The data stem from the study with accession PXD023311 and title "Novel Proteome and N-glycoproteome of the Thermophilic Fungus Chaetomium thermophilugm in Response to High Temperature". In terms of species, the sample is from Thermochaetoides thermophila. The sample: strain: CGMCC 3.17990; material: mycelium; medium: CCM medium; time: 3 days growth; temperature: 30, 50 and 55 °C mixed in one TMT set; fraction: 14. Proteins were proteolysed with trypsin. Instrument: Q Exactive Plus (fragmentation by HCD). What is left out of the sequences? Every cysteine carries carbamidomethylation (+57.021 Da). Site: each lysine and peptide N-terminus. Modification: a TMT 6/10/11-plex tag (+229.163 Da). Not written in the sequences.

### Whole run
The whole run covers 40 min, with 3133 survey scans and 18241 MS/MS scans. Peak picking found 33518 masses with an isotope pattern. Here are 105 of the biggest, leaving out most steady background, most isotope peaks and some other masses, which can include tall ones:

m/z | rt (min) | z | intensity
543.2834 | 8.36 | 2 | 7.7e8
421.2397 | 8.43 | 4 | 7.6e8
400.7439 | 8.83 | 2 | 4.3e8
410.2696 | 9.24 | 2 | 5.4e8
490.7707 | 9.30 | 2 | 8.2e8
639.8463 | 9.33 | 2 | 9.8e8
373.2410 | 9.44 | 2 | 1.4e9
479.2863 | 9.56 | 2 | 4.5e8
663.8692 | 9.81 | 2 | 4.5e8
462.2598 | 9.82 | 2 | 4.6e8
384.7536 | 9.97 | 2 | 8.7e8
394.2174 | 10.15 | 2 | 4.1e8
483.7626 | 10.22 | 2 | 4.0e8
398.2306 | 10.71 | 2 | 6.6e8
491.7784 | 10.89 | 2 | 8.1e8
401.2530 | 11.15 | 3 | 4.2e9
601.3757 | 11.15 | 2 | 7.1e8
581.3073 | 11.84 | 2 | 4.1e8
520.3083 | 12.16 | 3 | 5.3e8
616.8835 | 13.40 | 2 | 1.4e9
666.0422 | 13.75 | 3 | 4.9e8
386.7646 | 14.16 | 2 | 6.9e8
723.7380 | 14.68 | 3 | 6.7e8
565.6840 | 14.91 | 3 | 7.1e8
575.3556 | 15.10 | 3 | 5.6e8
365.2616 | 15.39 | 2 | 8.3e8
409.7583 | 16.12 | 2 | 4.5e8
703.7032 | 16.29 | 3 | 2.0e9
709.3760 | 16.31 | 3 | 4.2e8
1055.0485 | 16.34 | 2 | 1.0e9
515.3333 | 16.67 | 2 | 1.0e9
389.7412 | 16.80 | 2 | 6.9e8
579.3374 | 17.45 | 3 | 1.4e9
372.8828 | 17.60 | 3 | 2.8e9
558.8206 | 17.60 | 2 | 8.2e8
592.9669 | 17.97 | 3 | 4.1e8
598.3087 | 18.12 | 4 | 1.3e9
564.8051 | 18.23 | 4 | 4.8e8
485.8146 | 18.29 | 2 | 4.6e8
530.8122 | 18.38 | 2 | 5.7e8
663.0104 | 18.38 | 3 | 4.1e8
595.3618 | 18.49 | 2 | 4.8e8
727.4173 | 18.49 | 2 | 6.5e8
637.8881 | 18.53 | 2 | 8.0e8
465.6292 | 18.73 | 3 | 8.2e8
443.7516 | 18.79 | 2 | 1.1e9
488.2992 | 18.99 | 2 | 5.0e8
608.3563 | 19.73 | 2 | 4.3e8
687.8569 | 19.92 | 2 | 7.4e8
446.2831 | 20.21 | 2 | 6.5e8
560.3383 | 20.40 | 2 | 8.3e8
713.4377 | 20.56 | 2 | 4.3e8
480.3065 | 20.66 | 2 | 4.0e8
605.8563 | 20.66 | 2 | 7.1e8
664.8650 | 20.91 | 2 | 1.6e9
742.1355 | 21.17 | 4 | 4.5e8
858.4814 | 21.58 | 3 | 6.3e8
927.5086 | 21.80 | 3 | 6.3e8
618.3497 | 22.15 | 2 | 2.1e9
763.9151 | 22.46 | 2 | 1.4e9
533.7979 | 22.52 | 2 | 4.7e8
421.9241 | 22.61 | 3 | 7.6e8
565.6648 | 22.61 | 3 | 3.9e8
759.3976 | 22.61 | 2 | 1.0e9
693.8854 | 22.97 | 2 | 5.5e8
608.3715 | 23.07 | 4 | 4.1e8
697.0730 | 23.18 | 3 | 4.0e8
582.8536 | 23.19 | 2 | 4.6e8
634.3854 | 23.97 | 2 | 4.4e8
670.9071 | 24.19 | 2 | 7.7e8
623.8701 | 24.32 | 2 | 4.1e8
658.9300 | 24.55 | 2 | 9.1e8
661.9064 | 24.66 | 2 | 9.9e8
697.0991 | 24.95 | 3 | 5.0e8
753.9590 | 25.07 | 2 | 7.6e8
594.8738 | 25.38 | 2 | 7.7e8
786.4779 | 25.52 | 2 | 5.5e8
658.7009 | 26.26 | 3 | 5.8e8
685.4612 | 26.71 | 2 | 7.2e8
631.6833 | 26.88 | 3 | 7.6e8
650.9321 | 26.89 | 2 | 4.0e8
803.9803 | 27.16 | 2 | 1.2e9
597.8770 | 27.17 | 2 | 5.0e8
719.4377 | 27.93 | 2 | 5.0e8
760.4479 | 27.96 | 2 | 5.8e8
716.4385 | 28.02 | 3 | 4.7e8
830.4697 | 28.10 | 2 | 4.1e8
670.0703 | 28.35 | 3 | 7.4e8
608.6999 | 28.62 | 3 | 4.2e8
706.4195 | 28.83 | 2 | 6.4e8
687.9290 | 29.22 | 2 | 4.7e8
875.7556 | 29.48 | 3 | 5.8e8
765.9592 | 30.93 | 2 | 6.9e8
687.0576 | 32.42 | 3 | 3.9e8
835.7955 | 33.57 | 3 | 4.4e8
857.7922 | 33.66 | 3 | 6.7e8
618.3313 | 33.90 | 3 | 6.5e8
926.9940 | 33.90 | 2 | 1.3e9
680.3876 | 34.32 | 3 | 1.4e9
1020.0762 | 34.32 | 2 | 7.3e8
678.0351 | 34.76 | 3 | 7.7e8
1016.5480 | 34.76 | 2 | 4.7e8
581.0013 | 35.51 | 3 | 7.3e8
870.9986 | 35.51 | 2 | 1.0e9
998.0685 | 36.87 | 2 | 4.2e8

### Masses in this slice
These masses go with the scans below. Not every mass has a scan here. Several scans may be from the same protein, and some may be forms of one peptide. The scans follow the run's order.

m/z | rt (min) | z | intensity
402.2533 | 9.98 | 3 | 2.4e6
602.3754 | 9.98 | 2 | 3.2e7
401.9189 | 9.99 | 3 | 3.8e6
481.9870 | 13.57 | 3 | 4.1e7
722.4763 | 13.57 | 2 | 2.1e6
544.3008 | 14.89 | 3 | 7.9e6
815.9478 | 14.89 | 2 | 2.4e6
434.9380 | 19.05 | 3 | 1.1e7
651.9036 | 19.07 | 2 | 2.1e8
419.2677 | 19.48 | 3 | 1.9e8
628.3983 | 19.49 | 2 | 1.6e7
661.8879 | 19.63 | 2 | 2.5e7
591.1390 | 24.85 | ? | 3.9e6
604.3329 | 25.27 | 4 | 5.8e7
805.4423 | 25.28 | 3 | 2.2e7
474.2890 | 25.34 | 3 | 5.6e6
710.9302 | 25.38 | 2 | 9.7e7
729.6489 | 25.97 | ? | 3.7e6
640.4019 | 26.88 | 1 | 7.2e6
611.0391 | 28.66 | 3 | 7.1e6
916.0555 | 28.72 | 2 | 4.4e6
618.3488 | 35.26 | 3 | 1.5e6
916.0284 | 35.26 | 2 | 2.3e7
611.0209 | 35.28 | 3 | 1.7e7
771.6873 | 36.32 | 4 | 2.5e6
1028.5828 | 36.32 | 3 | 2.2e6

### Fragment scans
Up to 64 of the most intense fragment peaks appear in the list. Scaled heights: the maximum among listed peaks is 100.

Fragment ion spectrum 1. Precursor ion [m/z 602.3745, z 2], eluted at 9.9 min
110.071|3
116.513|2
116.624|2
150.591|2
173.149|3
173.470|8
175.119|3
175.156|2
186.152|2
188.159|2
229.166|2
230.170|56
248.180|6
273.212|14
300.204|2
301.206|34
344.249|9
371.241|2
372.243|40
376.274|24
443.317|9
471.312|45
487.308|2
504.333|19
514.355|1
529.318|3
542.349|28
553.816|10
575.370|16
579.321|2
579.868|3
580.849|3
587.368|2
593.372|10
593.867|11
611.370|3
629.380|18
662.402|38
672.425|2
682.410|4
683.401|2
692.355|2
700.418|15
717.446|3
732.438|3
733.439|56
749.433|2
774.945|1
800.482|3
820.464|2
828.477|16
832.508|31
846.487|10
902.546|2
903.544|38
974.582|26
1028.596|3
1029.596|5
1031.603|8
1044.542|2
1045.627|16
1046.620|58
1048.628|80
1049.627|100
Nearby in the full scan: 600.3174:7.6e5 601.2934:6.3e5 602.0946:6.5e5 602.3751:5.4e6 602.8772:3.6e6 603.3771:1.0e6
Suggested sequence: AAVASAQK
Confidence in the match: very strong
From: methylmalonate-semialdehyde dehydrogenase (CoA acylating) (CTHT_0053600, G0SBH5, Chaetomium thermophilum)
Annotation: whole tag at 230.170, a1 at 273.212, b1 at 301.206, a2 at 344.249, b2 at 372.243, y1 at 376.274, a3 at 443.317, b3 at 471.312, y2-NH3 at 487.308, y2 at 504.333, a4 at 514.355, b4 at 542.349, y3 at 575.370, parent-H2O++ at 593.372, parent-NH3++ at 593.867, b5-H2O at 611.370, b5 at 629.380, y4 at 662.402, a6 at 672.425, b6-H2O at 682.410, b6 at 700.418, y5 at 733.439, a7 at 800.482, b7 at 828.477, y6 at 832.508, y7 at 903.544

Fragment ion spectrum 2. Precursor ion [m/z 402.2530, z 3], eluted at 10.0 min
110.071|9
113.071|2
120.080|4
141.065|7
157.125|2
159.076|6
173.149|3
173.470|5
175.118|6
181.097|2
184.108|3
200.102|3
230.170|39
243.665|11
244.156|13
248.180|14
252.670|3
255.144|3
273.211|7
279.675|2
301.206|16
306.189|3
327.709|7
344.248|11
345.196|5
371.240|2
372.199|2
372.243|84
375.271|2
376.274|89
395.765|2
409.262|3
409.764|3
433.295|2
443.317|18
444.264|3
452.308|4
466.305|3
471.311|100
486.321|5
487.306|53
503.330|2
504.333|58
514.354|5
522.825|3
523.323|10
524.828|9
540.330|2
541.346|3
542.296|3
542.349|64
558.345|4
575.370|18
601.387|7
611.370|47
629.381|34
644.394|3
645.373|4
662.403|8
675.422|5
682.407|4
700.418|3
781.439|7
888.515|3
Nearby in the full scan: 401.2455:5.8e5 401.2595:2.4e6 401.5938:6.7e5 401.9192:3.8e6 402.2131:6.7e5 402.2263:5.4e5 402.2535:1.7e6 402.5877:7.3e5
Suggested sequence: AAVASAQK at M+1
Confidence in the match: very strong
From: methylmalonate-semialdehyde dehydrogenase (CoA acylating) (CTHT_0053600, G0SBH5, Chaetomium thermophilum)
Annotation: internal-AS-H2O at 141.065, internal-AS at 159.076, internal-AQ at 200.102, whole tag at 230.170, y2-NH3++ at 244.156, y2++ at 252.670, a1 at 273.211, y3-NH3++ at 279.675, b1 at 301.206, a2 at 344.248, b2 at 372.243, y1 at 376.274, a3 at 443.317, b3 at 471.311, y2-H2O at 486.321, y2-NH3 at 487.306, y2 at 504.333, a4 at 514.354, b4 at 542.349, y3-NH3 at 558.345, y3 at 575.370, a5 at 601.387, b5-H2O at 611.370, b5 at 629.381, y4-H2O at 644.394, y4-NH3 at 645.373, y4 at 662.403, b6-H2O at 682.407, b6 at 700.418

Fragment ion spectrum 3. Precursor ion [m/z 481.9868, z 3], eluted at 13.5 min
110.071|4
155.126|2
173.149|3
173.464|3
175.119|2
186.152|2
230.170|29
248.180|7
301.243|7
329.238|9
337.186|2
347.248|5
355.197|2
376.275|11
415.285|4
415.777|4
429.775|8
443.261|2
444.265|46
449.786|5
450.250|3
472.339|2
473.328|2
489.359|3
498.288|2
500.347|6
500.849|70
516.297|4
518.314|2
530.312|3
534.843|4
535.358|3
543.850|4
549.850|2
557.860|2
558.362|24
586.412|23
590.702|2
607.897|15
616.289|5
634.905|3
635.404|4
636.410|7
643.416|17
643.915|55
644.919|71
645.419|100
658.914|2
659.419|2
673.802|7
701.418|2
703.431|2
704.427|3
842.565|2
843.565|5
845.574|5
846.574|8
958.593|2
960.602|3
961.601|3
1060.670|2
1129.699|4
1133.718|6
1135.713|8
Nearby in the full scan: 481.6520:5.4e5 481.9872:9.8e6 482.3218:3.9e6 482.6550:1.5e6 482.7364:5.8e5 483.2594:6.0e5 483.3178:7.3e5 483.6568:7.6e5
Suggested sequence: VN[+0.9840]GKPLK
Confidence in the match: very strong
From: 40S ribosomal protein S16-like protein (CTHT_0054540, G0SBR7, Chaetomium thermophilum)
Annotation: whole tag at 230.170, a1 at 301.243, b1 at 329.238, y1 at 376.275, b4++ at 429.775, b2 at 444.265, y4++ at 472.339, y2 at 489.359, y5++ at 500.849, internal-N[+0.9840]GK at 530.312, b6++ at 534.843, y6-NH3++ at 549.850, y6++ at 558.362, y3 at 586.412

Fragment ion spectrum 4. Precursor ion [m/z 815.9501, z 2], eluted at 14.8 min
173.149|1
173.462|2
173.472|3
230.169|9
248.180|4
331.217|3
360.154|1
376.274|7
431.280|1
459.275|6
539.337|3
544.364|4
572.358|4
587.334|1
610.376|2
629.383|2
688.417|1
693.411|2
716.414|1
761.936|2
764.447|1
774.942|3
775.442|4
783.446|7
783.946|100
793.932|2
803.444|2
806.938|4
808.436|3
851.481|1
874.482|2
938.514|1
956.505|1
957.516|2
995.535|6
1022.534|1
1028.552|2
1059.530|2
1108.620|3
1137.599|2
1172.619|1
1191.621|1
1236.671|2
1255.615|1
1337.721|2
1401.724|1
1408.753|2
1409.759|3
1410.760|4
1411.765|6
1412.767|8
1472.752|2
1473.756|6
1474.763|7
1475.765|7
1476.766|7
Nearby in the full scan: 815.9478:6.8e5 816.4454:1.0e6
Suggested sequence: TQIGSSAM[+15.9949]AYK
Confidence in the match: strong
From: Adenylosuccinate lyase (CTHT_0024020, G0S543, Chaetomium thermophilum)
Annotation: whole tag at 230.169, b1 at 331.217, y1 at 376.274, a2 at 431.280, b2 at 459.275, y2 at 539.337, a3 at 544.364, b3 at 572.358, y3 at 610.376, b4 at 629.383, a5 at 688.417, y4-CH4SO at 693.411, b5 at 716.414, y5-CH4SO at 764.447, parent-CH4SO++ at 783.946, b6 at 803.444, parent-H2O++ at 806.938, y6-CH4SO at 851.481, b7 at 874.482, y7-CH4SO at 938.514, b8-CH4SO at 957.516, y8-CH4SO at 995.535, b9-CH4SO at 1028.552, y8 at 1059.530, y9-CH4SO at 1108.620, y9 at 1172.619, b10-CH4SO at 1191.621, y10-CH4SO at 1236.671, b10 at 1255.615

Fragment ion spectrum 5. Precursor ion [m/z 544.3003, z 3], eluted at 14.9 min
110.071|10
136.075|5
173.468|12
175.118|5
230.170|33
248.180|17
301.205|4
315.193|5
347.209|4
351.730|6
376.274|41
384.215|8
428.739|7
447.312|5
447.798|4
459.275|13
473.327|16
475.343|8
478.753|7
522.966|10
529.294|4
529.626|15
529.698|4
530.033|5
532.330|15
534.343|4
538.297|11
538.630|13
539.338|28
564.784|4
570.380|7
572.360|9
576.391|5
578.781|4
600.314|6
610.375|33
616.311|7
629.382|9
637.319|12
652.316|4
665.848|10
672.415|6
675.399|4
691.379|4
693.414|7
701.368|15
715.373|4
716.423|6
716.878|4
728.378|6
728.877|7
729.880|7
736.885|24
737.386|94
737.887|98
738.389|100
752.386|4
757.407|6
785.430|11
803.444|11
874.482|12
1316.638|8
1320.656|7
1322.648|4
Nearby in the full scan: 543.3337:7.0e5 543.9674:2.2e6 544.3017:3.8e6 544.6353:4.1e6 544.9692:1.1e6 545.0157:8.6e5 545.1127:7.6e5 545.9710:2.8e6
Same neutral mass as scan 4, in a different charge state and at about the same time. The peaks in common include scan 4's b2, b3, b4, b6, b7, y1, y2 and y3.
Suggested sequence: TQIGSSAM[+15.9949]AYK
Confidence in the match: very strong
From: Adenylosuccinate lyase (CTHT_0024020, G0S543, Chaetomium thermophilum)
Annotation: imm Y at 136.075, whole tag at 230.170, y1 at 376.274, b2 at 459.275, parent-CH4SO+++ at 522.966, parent-H2O+++ at 538.297, parent-H2O+++ 13C at 538.630, y2 at 539.338, b3 at 572.360, y3 at 610.375, b4 at 629.382, y4-CH4SO at 693.414, y4 at 757.407, b6-H2O at 785.430, b6 at 803.444, b7 at 874.482

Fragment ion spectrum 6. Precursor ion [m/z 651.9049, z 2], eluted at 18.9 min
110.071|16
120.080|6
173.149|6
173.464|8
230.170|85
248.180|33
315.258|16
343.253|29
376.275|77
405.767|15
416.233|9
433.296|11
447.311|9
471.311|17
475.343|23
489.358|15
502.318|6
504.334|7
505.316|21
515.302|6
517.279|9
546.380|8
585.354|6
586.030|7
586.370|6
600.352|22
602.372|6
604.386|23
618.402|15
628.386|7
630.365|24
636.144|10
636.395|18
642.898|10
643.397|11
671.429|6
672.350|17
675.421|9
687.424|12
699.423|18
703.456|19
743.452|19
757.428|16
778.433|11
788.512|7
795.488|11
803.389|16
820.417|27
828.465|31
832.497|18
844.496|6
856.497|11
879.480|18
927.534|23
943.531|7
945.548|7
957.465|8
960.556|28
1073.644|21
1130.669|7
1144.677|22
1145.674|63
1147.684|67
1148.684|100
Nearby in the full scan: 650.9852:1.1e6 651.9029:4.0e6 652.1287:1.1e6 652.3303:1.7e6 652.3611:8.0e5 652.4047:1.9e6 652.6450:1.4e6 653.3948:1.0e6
Suggested sequence: GEVLEVAK
Confidence in the match: very strong
From: methylmalonate-semialdehyde dehydrogenase (CoA acylating) (CTHT_0053600, G0SBH5, Chaetomium thermophilum)
Annotation: whole tag at 230.170, y1 at 376.275, b2 at 416.233, y2 at 447.311, b3 at 515.302, y3 at 546.380, b4 at 628.386, parent-H2O++ at 642.898, parent-NH3++ at 643.397, y4 at 675.421, b5 at 757.428, y5 at 788.512, b6 at 856.497, b7 at 927.534

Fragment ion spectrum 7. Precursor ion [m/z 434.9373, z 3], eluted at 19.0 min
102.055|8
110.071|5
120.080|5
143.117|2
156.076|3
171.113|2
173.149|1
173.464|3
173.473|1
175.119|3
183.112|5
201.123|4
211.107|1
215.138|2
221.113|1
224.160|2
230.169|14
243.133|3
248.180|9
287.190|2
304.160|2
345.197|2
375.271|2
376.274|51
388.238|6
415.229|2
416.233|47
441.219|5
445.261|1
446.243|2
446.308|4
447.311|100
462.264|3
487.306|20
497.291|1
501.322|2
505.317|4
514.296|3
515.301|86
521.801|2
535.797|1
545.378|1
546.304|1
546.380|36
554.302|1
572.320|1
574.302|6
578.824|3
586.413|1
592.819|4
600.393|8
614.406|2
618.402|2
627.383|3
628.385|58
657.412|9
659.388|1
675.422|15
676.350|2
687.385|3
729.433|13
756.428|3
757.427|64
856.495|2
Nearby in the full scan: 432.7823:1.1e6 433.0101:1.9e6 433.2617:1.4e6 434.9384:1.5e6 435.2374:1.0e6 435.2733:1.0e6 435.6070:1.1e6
Same neutral mass as scan 6, in a different charge state and at about the same time. The peaks in common include scan 6's b3, b4, b5, b6, y1, y2, y3 and y4.
Suggested sequence: GEVLEVAK
Confidence in the match: very strong
From: methylmalonate-semialdehyde dehydrogenase (CoA acylating) (CTHT_0053600, G0SBH5, Chaetomium thermophilum)
Annotation: imm E at 102.055, internal-VA-CO at 143.117, internal-VA at 171.113, internal-LE-CO at 215.138, y2++ at 224.160, whole tag at 230.169, internal-LE at 243.133, b1 at 287.190, y1 at 376.274, a2 at 388.238, b2 at 416.233, y2 at 447.311, a3 at 487.306, b3-H2O at 497.291, b3 at 515.301, y3 at 546.380, a4 at 600.393, b4 at 628.385, y4-H2O at 657.412, y4 at 675.422, a5 at 729.433, b5 at 757.427, b6 at 856.495

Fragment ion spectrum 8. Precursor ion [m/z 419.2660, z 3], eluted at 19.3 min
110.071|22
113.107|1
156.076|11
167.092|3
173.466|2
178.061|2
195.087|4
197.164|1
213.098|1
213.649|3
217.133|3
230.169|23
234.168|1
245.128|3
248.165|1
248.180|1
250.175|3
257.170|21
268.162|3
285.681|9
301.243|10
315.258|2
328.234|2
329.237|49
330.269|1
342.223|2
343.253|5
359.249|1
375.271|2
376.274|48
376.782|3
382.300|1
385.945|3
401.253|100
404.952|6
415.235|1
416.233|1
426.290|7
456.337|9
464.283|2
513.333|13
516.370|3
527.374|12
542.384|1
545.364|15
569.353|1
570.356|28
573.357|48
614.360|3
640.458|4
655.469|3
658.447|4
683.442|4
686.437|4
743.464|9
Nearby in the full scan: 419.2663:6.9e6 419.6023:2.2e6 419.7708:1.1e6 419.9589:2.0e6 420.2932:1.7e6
Suggested sequence: VPFIGHK
Confidence in the match: very strong
From: Dol-P-Glc:Glc(2)Man(9)GlcNAc(2)-PP-Dol alpha-1,2-glucosyltransferase (CTHT_0037550, G0S7Z5, Chaetomium thermophilum)
Annotation: imm H at 110.071, internal-GH-CO at 167.092, internal-GH at 195.087, internal-PF-CO at 217.133, whole tag at 230.169, internal-PF at 245.128, y2++ at 257.170, y3++ at 285.681, a1 at 301.243, b1 at 329.237, y4++ at 342.223, y1-NH3 at 359.249, y1 at 376.274, internal-PFIG at 415.235, b2 at 426.290, y6++ at 464.283, y2 at 513.333, a3 at 545.364, y3 at 570.356, b3 at 573.357, a4 at 658.447, y4 at 683.442, b4 at 686.437, b5 at 743.464

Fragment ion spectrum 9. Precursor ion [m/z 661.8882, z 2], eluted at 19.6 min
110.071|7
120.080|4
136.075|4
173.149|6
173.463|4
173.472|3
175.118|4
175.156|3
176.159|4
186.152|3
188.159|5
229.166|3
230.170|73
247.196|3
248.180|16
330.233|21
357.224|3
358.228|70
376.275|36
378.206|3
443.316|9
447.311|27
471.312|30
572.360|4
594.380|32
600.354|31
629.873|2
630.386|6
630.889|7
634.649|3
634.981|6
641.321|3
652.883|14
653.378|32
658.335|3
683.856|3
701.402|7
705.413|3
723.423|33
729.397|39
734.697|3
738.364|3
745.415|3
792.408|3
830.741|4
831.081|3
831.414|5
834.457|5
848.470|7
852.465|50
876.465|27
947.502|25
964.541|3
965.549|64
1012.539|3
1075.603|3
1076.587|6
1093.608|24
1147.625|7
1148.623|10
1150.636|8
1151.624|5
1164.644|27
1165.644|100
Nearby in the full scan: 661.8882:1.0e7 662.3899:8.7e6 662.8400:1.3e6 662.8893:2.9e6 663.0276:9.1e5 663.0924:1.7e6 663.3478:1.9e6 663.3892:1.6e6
Suggested sequence: QIEEFAK
Confidence in the match: very strong
From: Homoaconitase, mitochondrial (CTHT_0069590, G0SHD0, Chaetomium thermophilum)
Annotation: imm F at 120.080, whole tag at 230.170, a1 at 330.233, b1 at 358.228, y1 at 376.275, a2 at 443.316, y2 at 447.311, b2 at 471.312, a3 at 572.360, y3 at 594.380, b3 at 600.354, parent-H2O++ at 652.883, parent-NH3++ at 653.378, a4 at 701.402, y4-H2O at 705.413, y4 at 723.423, b4 at 729.397, y5-H2O at 834.457, a5 at 848.470, y5 at 852.465, b5 at 876.465, b6 at 947.502, y6 at 965.549

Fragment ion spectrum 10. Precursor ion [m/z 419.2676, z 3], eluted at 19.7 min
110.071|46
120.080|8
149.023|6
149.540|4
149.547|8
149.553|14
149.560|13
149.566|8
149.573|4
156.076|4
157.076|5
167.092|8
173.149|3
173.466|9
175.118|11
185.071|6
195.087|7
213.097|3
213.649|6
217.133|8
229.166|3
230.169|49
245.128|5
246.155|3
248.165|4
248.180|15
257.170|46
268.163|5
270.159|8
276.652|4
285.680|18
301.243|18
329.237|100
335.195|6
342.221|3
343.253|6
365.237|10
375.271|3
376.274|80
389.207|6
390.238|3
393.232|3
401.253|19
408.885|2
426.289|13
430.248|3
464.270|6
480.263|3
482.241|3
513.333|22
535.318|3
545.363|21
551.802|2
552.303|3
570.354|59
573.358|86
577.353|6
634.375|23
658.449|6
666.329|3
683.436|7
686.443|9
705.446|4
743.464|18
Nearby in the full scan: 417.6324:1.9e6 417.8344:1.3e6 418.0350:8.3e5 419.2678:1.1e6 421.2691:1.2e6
The same precursor as scan 8 and at about the same time. Recurring here: that scan's b5, y1, y2, y2++, y3, y3++, y4 and y4++.
Suggested sequence: VPFIGHK
Confidence in the match: very strong
From: Dol-P-Glc:Glc(2)Man(9)GlcNAc(2)-PP-Dol alpha-1,2-glucosyltransferase (CTHT_0037550, G0S7Z5, Chaetomium thermophilum)
Annotation: imm H at 110.071, imm F at 120.080, internal-GH-CO at 167.092, internal-GH at 195.087, internal-PF-CO at 217.133, whole tag at 230.169, internal-PF at 245.128, y2++ at 257.170, y3++ at 285.680, a1 at 301.243, b1 at 329.237, y4++ at 342.221, y1 at 376.274, b2 at 426.289, y2 at 513.333, a3 at 545.363, y3 at 570.354, b3 at 573.358, a4 at 658.449, y4 at 683.436, b4 at 686.443, b5 at 743.464

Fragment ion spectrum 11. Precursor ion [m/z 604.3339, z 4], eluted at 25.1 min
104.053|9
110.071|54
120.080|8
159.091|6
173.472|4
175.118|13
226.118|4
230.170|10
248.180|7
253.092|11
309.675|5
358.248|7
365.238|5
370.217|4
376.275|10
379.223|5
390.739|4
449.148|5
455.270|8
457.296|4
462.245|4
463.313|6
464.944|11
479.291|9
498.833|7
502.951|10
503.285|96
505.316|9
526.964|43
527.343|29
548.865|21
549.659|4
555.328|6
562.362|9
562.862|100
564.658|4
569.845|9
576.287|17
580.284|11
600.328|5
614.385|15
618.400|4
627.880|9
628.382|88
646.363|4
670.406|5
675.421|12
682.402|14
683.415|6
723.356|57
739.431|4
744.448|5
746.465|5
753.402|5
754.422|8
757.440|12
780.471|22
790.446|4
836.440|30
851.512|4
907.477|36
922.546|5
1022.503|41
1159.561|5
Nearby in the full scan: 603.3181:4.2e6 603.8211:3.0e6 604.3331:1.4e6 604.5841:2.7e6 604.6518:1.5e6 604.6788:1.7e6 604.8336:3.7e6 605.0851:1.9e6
Suggested sequence: QKPLAGAMHDAIFNTWR
Confidence in the match: very strong
From: Cytochrome b-c1 complex subunit 8 (CTHT_0063430, G0SEE2, Chaetomium thermophilum)
Annotation: imm M at 104.053, imm H at 110.071, imm F at 120.080, imm W at 159.091, y1 at 175.118, whole tag at 230.170, internal-HD at 253.092, b2++ at 358.248, y3 at 462.245, b4++ at 463.313, b9+++ at 464.944, b5++ at 498.833, b10+++ at 503.285, b11+++ at 526.964, b6++ at 527.343, b7++ at 562.862, b12+++ at 564.658, y4 at 576.287, y9++ at 580.284, b8++ at 628.382, y5 at 723.356, b10++ at 754.422, y6 at 836.440, y7 at 907.477, y8 at 1022.503, y9 at 1159.561

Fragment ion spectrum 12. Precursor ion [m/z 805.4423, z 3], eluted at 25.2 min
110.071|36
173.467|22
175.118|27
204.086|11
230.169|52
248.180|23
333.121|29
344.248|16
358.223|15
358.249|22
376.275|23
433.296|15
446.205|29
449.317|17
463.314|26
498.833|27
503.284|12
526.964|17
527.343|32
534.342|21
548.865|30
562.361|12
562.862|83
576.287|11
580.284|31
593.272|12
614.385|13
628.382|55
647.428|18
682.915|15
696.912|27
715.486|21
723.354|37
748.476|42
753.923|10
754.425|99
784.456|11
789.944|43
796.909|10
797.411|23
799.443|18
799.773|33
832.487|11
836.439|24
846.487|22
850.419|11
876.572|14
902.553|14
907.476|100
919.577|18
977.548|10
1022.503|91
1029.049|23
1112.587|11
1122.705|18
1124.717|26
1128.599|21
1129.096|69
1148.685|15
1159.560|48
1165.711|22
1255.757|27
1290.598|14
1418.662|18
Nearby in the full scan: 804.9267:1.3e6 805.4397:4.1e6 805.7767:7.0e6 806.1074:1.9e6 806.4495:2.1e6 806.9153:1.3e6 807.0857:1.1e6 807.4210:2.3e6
Same neutral mass as scan 11, at another charge and at about the same time. Recurring here: that scan's y1, y4, y5, y6, y7, y8, y9 and y9++.
Suggested sequence: QKPLAGAMHDAIFNTWR
Confidence in the match: very strong
From: Cytochrome b-c1 complex subunit 8 (CTHT_0063430, G0SEE2, Chaetomium thermophilum)
Annotation: imm H at 110.071, y1 at 175.118, whole tag at 230.169, b2++ at 358.249, b4++ at 463.314, b5++ at 498.833, b6++ at 527.343, b7++ at 562.862, y4 at 576.287, y9++ at 580.284, b8++ at 628.382, b9++ at 696.912, b2 at 715.486, y5 at 723.354, b10++ at 754.425, b11++ at 789.944, parent-H2O+++ at 799.443, parent-NH3+++ at 799.773, y6 at 836.439, b12++ at 846.487, y15++ at 850.419, y7 at 907.476, y8 at 1022.503, y16++ at 1029.049, b7 at 1124.717, y9 at 1159.560, b8 at 1255.757, y10 at 1290.598, y12 at 1418.662

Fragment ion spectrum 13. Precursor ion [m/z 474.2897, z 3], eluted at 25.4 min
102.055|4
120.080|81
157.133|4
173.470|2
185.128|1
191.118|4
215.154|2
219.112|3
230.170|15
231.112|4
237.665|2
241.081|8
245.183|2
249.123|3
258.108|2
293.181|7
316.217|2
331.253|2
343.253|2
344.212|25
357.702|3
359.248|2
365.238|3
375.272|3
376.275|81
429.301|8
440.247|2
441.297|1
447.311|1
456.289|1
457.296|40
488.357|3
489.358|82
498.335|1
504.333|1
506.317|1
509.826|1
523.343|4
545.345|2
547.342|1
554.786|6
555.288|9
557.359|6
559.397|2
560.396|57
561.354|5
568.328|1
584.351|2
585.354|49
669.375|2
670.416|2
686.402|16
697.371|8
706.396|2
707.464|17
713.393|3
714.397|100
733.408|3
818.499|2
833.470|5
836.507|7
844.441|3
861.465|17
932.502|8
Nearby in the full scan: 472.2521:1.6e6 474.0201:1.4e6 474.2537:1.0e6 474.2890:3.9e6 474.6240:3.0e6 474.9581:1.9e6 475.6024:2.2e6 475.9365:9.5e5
Suggested sequence: NLQEFALK
Confidence in the match: very strong
From: Adenylosuccinate lyase (CTHT_0024020, G0S543, Chaetomium thermophilum)
Annotation: imm E at 102.055, imm F at 120.080, internal-AL-CO at 157.133, internal-AL at 185.128, internal-FA-CO at 191.118, internal-FA at 219.112, whole tag at 230.170, y2++ at 245.183, internal-QE at 258.108, a1 at 316.217, b1 at 344.212, y1-NH3 at 359.248, y1 at 376.275, a2 at 429.301, b2 at 457.296, y2 at 489.358, a3 at 557.359, y3 at 560.396, b3-NH3 at 568.328, b3 at 585.354, a4 at 686.402, b4-NH3 at 697.371, y4 at 707.464, b4 at 714.397, y5-H2O at 818.499, a5 at 833.470, y5 at 836.507, b5-NH3 at 844.441, b5 at 861.465, b6 at 932.502

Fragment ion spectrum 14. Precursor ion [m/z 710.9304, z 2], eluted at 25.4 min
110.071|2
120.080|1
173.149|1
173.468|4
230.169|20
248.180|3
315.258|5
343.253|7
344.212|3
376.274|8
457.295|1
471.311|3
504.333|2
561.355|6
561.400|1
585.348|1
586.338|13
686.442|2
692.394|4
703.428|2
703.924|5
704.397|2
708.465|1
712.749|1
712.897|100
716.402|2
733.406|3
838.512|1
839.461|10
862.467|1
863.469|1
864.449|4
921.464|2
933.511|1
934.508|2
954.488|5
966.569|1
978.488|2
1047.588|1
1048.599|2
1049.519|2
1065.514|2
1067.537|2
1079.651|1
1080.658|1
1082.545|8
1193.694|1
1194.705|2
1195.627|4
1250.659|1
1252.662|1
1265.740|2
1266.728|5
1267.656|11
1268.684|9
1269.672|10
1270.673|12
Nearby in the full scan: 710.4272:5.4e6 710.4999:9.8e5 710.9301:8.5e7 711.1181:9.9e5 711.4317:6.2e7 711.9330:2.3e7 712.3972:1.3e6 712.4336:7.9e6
Same neutral mass as scan 13, at another charge and at about the same time. Shared peaks include scan 13's b1, b2, b3 and y1.
Suggested sequence: NLQEFALK
Confidence in the match: strong
From: Adenylosuccinate lyase (CTHT_0024020, G0S543, Chaetomium thermophilum)
Annotation: imm F at 120.080, whole tag at 230.169, b1 at 344.212, y1 at 376.274, b2 at 457.295, b3 at 585.348

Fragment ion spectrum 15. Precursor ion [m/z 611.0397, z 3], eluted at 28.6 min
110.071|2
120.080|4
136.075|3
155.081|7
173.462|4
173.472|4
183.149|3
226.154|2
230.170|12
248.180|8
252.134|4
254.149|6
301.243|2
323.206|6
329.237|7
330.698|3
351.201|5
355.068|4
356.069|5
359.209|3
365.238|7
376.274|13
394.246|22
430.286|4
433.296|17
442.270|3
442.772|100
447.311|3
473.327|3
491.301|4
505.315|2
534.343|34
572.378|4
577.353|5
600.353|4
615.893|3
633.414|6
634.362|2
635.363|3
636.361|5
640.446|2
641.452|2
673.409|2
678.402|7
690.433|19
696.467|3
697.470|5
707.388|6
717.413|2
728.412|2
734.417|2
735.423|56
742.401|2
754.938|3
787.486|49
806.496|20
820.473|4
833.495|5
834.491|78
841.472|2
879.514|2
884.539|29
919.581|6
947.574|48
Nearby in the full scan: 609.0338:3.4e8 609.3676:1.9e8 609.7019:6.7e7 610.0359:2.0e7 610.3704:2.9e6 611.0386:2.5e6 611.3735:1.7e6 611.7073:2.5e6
Suggested sequence: VTFTGVLPPGVTGK
Confidence in the match: very strong
From: Homoaconitase, mitochondrial (CTHT_0069590, G0SHD0, Chaetomium thermophilum)
Annotation: imm F at 120.080, internal-PG at 155.081, whole tag at 230.170, internal-PPG at 252.134, internal-PGV at 254.149, a1 at 301.243, b1 at 329.237, internal-PPGV at 351.201, y1 at 376.274, y6++ at 394.246, b2 at 430.286, y2 at 433.296, y7++ at 442.772, y3 at 534.343, b3 at 577.353, y4 at 633.414, y5-NH3 at 673.409, b4 at 678.402, y5 at 690.433, b5-H2O at 717.413, b5 at 735.423, y6 at 787.486, a6 at 806.496, b6 at 834.491, y7 at 884.539, a7 at 919.581, b7 at 947.574

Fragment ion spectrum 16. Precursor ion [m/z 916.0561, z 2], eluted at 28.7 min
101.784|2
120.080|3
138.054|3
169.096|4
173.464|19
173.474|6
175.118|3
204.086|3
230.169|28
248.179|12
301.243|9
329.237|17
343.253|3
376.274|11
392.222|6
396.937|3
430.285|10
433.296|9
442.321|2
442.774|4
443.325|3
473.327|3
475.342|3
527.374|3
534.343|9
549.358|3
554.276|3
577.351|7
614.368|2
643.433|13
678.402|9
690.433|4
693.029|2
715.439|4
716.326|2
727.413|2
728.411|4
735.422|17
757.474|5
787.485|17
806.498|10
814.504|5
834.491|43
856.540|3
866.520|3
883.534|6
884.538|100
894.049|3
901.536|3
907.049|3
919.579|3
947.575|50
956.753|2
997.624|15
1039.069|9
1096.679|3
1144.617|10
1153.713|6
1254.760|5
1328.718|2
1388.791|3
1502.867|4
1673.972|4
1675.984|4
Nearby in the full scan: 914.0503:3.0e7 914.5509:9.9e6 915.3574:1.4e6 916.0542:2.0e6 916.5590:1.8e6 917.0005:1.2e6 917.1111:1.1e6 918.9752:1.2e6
The same neutral mass as scan 15, in a different charge state and at about the same time. The peaks in common include scan 15's b7, y1, y2, y3, y5, y6, y7 and y7++.
Suggested sequence: VTFTGVLPPGVTGK
Confidence in the match: very strong
From: Homoaconitase, mitochondrial (CTHT_0069590, G0SHD0, Chaetomium thermophilum)
Annotation: imm F at 120.080, whole tag at 230.169, a1 at 301.243, b1 at 329.237, y1 at 376.274, b2 at 430.285, y2 at 433.296, y7++ at 442.774, y3 at 534.343, a3 at 549.358, b3 at 577.351, b4 at 678.402, y5 at 690.433, b5 at 735.422, y6 at 787.485, a6 at 806.498, b6 at 834.491, y7-H2O at 866.520, y7 at 884.538, parent-H2O++ at 907.049, a7 at 919.579, b7 at 947.575, y8 at 997.624, y10 at 1153.713, y11 at 1254.760, y13 at 1502.867

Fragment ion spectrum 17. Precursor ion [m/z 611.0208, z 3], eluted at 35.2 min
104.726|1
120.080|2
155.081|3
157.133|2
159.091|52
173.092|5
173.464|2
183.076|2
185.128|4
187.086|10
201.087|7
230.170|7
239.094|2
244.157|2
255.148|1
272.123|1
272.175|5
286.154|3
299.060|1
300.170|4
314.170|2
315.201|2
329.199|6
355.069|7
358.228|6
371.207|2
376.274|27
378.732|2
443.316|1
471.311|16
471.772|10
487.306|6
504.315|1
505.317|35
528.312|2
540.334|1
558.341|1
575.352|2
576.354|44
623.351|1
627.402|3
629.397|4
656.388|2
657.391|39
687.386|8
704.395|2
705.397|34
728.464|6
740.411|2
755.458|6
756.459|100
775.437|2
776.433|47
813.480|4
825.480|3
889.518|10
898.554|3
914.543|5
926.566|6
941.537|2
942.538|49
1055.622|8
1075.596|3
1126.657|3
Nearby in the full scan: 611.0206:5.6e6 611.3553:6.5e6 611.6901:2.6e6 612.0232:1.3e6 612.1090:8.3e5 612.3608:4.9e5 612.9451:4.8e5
Suggested sequence: QLWVWLAEAEK
Confidence in the match: very strong
From: Adenylosuccinate lyase (CTHT_0024020, G0S543, Chaetomium thermophilum)
Annotation: internal-LA-CO at 157.133, imm W at 159.091, internal-AE-CO at 173.092, internal-AE-H2O at 183.076, internal-LA at 185.128, internal-AE at 201.087, whole tag at 230.170, y2-H2O++ at 244.157, internal-AEA at 272.123, internal-LW-CO at 272.175, internal-WV at 286.154, internal-LW at 300.170, internal-LAE at 314.170, b1 at 358.228, internal-WLA at 371.207, y1 at 376.274, a2 at 443.316, b2 at 471.311, y2-H2O at 487.306, y2 at 505.317, y3-H2O at 558.341, y3 at 576.354, a3 at 629.397, b3 at 657.391, y4-H2O at 687.386, y4 at 705.397, a4 at 728.464, b4 at 756.459, y5 at 776.433, y6 at 889.518, a5 at 914.543, b5 at 942.538, b6 at 1055.622, y7 at 1075.596, b7 at 1126.657

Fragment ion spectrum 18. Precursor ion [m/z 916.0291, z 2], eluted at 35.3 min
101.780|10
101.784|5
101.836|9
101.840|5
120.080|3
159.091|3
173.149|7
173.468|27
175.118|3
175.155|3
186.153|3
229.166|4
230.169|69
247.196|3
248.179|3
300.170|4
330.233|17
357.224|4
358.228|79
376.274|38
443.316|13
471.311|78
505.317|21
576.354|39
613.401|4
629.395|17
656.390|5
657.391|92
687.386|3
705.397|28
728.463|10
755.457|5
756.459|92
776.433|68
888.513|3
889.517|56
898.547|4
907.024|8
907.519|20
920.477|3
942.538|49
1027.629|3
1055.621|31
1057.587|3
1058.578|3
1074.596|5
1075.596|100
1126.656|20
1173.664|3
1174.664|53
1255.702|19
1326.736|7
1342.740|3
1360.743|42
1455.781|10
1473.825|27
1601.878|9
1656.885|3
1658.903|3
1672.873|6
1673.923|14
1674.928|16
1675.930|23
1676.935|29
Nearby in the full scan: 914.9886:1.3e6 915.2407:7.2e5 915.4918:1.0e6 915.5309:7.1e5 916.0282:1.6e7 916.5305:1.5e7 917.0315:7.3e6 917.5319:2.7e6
Same neutral mass as scan 17, in a different charge state and at about the same time. Recurring here: that scan's b7, y1, y2, y3, y4, y5, y6 and y7.
Suggested sequence: QLWVWLAEAEK
Confidence in the match: very strong
From: Adenylosuccinate lyase (CTHT_0024020, G0S543, Chaetomium thermophilum)
Annotation: imm W at 159.091, whole tag at 230.169, internal-LW at 300.170, a1 at 330.233, b1 at 358.228, y1 at 376.274, a2 at 443.316, b2 at 471.311, y2 at 505.317, y3 at 576.354, a3 at 629.395, b3 at 657.391, y4-H2O at 687.386, y4 at 705.397, a4 at 728.463, b4 at 756.459, y5 at 776.433, y6 at 889.517, parent-H2O++ at 907.024, parent-NH3++ at 907.519, b5 at 942.538, a6 at 1027.629, b6 at 1055.621, y7-H2O at 1057.587, y7-NH3 at 1058.578, y7 at 1075.596, b7 at 1126.656, y8 at 1174.664, b8 at 1255.702, b9 at 1326.736, y9-H2O at 1342.740, y9 at 1360.743, b10 at 1455.781, y10 at 1473.825

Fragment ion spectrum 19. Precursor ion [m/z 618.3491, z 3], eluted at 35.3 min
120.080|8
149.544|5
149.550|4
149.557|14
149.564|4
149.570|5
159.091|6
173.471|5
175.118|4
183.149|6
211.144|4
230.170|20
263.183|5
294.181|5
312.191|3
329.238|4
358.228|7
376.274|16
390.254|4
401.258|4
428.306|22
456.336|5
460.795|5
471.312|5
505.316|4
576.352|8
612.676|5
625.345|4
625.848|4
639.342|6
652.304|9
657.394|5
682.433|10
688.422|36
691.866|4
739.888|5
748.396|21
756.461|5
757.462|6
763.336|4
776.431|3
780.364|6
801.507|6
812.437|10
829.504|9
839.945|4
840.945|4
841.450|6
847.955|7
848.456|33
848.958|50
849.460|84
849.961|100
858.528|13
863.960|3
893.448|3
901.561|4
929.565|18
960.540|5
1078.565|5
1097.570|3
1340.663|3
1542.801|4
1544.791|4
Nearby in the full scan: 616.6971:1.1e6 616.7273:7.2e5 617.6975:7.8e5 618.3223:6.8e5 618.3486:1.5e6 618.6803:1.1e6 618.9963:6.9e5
Suggested sequence: QLWVWLAEAEK, carrying a sodium ion in place of a proton (+21.982 Da) at an undetermined site
Confidence in the match: weak
From: Adenylosuccinate lyase (CTHT_0024020, G0S543, Chaetomium thermophilum), if the peptide is right
Annotation: imm W at 159.091, whole tag at 230.170, b1 at 358.228, y1 at 376.274, b2 at 471.312, y2 at 505.316, y3 at 576.352, parent-NH3+++ at 612.676, b3 at 657.394, y9++ at 691.866, y10-NH3++ at 739.888, y10++ at 748.396, b4 at 756.461, y7 at 1097.570

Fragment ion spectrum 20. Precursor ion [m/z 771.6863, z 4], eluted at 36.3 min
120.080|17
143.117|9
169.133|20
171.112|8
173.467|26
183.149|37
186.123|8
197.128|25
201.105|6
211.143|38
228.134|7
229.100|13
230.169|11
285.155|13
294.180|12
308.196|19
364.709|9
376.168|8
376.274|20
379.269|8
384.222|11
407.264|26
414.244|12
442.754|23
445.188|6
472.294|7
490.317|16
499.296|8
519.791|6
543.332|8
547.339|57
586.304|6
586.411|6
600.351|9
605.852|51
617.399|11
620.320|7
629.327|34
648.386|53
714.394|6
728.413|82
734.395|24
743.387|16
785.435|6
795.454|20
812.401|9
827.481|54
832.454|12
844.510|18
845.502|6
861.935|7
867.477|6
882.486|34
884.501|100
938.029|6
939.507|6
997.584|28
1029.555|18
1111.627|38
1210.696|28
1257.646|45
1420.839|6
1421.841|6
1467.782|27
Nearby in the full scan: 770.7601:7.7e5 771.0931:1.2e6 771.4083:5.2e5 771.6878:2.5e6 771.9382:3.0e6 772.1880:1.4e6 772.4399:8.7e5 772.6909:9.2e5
Suggested sequence: IEAGQVGINVPIPVPLPMFSFTGNK
Confidence in the match: very strong
From: methylmalonate-semialdehyde dehydrogenase (CoA acylating) (CTHT_0053600, G0SBH5, Chaetomium thermophilum)
Annotation: imm F at 120.080, internal-GI-CO at 143.117, internal-VP-CO at 169.133, internal-GI at 171.112, internal-PI-CO at 183.149, internal-VP at 197.128, internal-PM-CO at 201.105, internal-PI at 211.143, internal-QV at 228.134, internal-PM at 229.100, whole tag at 230.169, internal-GQV at 285.155, internal-PVP at 294.180, internal-PIP at 308.196, internal-PMF at 376.168, y1 at 376.274, internal-VGIN at 384.222, internal-VPIP at 407.264, b2 at 472.294, y2 at 490.317, b3 at 543.332, y3 at 547.339, internal-PLPMF at 586.304, b4 at 600.351, internal-PIPVPL at 617.399, y9-H2O++ at 620.320, y9++ at 629.327, y4 at 648.386, b5 at 728.413, y11++ at 734.395, y5 at 795.454, b6 at 827.481, y13++ at 832.454, b7-NH3 at 867.477, y6 at 882.486, b7 at 884.501, b8 at 997.584, y7 at 1029.555, b9 at 1111.627, b10 at 1210.696, y9 at 1257.646, b12 at 1420.839, b12 13C at 1421.841, y11 at 1467.782

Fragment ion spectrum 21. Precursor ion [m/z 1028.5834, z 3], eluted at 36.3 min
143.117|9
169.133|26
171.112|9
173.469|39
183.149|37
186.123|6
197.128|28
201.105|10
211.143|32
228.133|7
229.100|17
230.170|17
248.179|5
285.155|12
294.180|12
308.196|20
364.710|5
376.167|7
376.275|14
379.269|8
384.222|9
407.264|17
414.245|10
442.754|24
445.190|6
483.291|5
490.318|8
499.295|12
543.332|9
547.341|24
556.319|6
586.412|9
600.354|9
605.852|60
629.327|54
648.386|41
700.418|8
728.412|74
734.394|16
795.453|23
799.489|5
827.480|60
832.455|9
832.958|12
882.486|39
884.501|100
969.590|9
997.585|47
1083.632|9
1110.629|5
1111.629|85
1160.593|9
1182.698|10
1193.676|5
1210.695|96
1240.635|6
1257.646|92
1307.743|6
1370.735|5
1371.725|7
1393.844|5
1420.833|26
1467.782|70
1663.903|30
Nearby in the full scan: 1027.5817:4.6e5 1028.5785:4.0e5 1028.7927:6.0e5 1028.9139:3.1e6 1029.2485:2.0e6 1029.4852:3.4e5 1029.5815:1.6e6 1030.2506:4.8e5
The same neutral mass as scan 20, at another charge and at about the same time. Shared peaks include scan 20's y4, y5, y6, y9, y9++, y11, y11++ and y13++.
Suggested sequence: IEAGQVGINVPIPVPLPMFSFTGNK
Confidence in the match: very strong
From: methylmalonate-semialdehyde dehydrogenase (CoA acylating) (CTHT_0053600, G0SBH5, Chaetomium thermophilum)
Annotation: internal-GI-CO at 143.117, internal-VP-CO at 169.133, internal-GI at 171.112, internal-PI-CO at 183.149, internal-VP at 197.128, internal-PM-CO at 201.105, internal-PI at 211.143, internal-QV at 228.133, internal-PM at 229.100, whole tag at 230.170, internal-GQV at 285.155, internal-PVP at 294.180, internal-PIP at 308.196, internal-PMF at 376.167, y1 at 376.275, internal-VGIN at 384.222, internal-VPIP at 407.264, y2 at 490.318, b3 at 543.332, y3 at 547.341, b4 at 600.354, y9++ at 629.327, y4 at 648.386, a5 at 700.418, b5 at 728.412, y11++ at 734.394, y5 at 795.453, a6 at 799.489, b6 at 827.480, y13++ at 832.455, y13++ 13C at 832.958, y6 at 882.486, b7 at 884.501, a8 at 969.590, b8 at 997.585, a9 at 1083.632, b9 at 1111.629, y8 at 1160.593, a10 at 1182.698, b10-NH3 at 1193.676, b10 at 1210.695, y9 at 1257.646, b11 at 1307.743, y10 at 1370.735, b12 at 1420.833, y11 at 1467.782, y13 at 1663.903

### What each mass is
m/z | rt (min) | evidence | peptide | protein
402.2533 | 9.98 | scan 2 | AAVASAQK at M+1 | methylmalonate-semialdehyde dehydrogenase (CoA acylating) (G0SBH5)
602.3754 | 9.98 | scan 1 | AAVASAQK | methylmalonate-semialdehyde dehydrogenase (CoA acylating) (G0SBH5)
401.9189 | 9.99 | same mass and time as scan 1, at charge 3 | AAVASAQK | methylmalonate-semialdehyde dehydrogenase (CoA acylating) (G0SBH5)
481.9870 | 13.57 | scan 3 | VN[+0.9840]GKPLK | 40S ribosomal protein S16-like protein (G0SBR7)
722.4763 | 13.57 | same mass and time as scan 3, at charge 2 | VN[+0.9840]GKPLK | 40S ribosomal protein S16-like protein (G0SBR7)
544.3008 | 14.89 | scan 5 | TQIGSSAM[+15.9949]AYK | Adenylosuccinate lyase (G0S543)
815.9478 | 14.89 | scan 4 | TQIGSSAM[+15.9949]AYK | Adenylosuccinate lyase (G0S543)
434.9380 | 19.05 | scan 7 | GEVLEVAK | methylmalonate-semialdehyde dehydrogenase (CoA acylating) (G0SBH5)
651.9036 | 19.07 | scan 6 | GEVLEVAK | methylmalonate-semialdehyde dehydrogenase (CoA acylating) (G0SBH5)
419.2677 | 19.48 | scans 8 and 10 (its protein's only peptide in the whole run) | VPFIGHK | Dol-P-Glc:Glc(2)Man(9)GlcNAc(2)-PP-Dol alpha-1,2-glucosyltransferase (G0S7Z5) (rests on one peptide)
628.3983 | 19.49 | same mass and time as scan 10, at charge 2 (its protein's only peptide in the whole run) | VPFIGHK | Dol-P-Glc:Glc(2)Man(9)GlcNAc(2)-PP-Dol alpha-1,2-glucosyltransferase (G0S7Z5) (rests on one peptide)
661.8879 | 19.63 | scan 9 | QIEEFAK | Homoaconitase, mitochondrial (G0SHD0)
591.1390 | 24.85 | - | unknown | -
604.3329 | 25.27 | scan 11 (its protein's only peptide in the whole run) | QKPLAGAMHDAIFNTWR | Cytochrome b-c1 complex subunit 8 (G0SEE2) (rests on one peptide)
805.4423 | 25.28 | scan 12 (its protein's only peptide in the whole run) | QKPLAGAMHDAIFNTWR | Cytochrome b-c1 complex subunit 8 (G0SEE2) (rests on one peptide)
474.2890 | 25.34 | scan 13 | NLQEFALK | Adenylosuccinate lyase (G0S543)
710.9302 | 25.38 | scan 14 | NLQEFALK | Adenylosuccinate lyase (G0S543)
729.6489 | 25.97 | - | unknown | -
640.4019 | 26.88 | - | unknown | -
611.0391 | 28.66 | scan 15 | VTFTGVLPPGVTGK | Homoaconitase, mitochondrial (G0SHD0)
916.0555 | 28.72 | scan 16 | VTFTGVLPPGVTGK | Homoaconitase, mitochondrial (G0SHD0)
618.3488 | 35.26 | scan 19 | QLWVWLAEAEK, carrying a sodium ion in place of a proton (+21.982 Da) at an undetermined site (only a guess) | Adenylosuccinate lyase (G0S543), if the peptide is right
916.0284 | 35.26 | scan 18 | QLWVWLAEAEK | Adenylosuccinate lyase (G0S543)
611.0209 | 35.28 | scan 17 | QLWVWLAEAEK | Adenylosuccinate lyase (G0S543)
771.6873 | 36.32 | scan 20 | IEAGQVGINVPIPVPLPMFSFTGNK | methylmalonate-semialdehyde dehydrogenase (CoA acylating) (G0SBH5)
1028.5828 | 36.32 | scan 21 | IEAGQVGINVPIPVPLPMFSFTGNK | methylmalonate-semialdehyde dehydrogenase (CoA acylating) (G0SBH5)

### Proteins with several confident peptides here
- Scans 1, 2, 6, 7, 20 and 21: 3 peptides of methylmalonate-semialdehyde dehydrogenase (CoA acylating) (CTHT_0053600, G0SBH5, Chaetomium thermophilum). These scans cover residues 135-142, 211-218 and 517-541 of its 589 residues.
- Scans 4, 5, 13, 14, 17 and 18: 3 peptides of Adenylosuccinate lyase (CTHT_0024020, G0S543, Chaetomium thermophilum). These scans cover residues 35-45, 137-144 and 281-291 of its 482 residues. Scan 19 may belong here too.
- Scans 9, 15 and 16: 2 peptides of Homoaconitase, mitochondrial (CTHT_0069590, G0SHD0, Chaetomium thermophilum). These scans cover residues 162-168 and 242-255 of its 791 residues.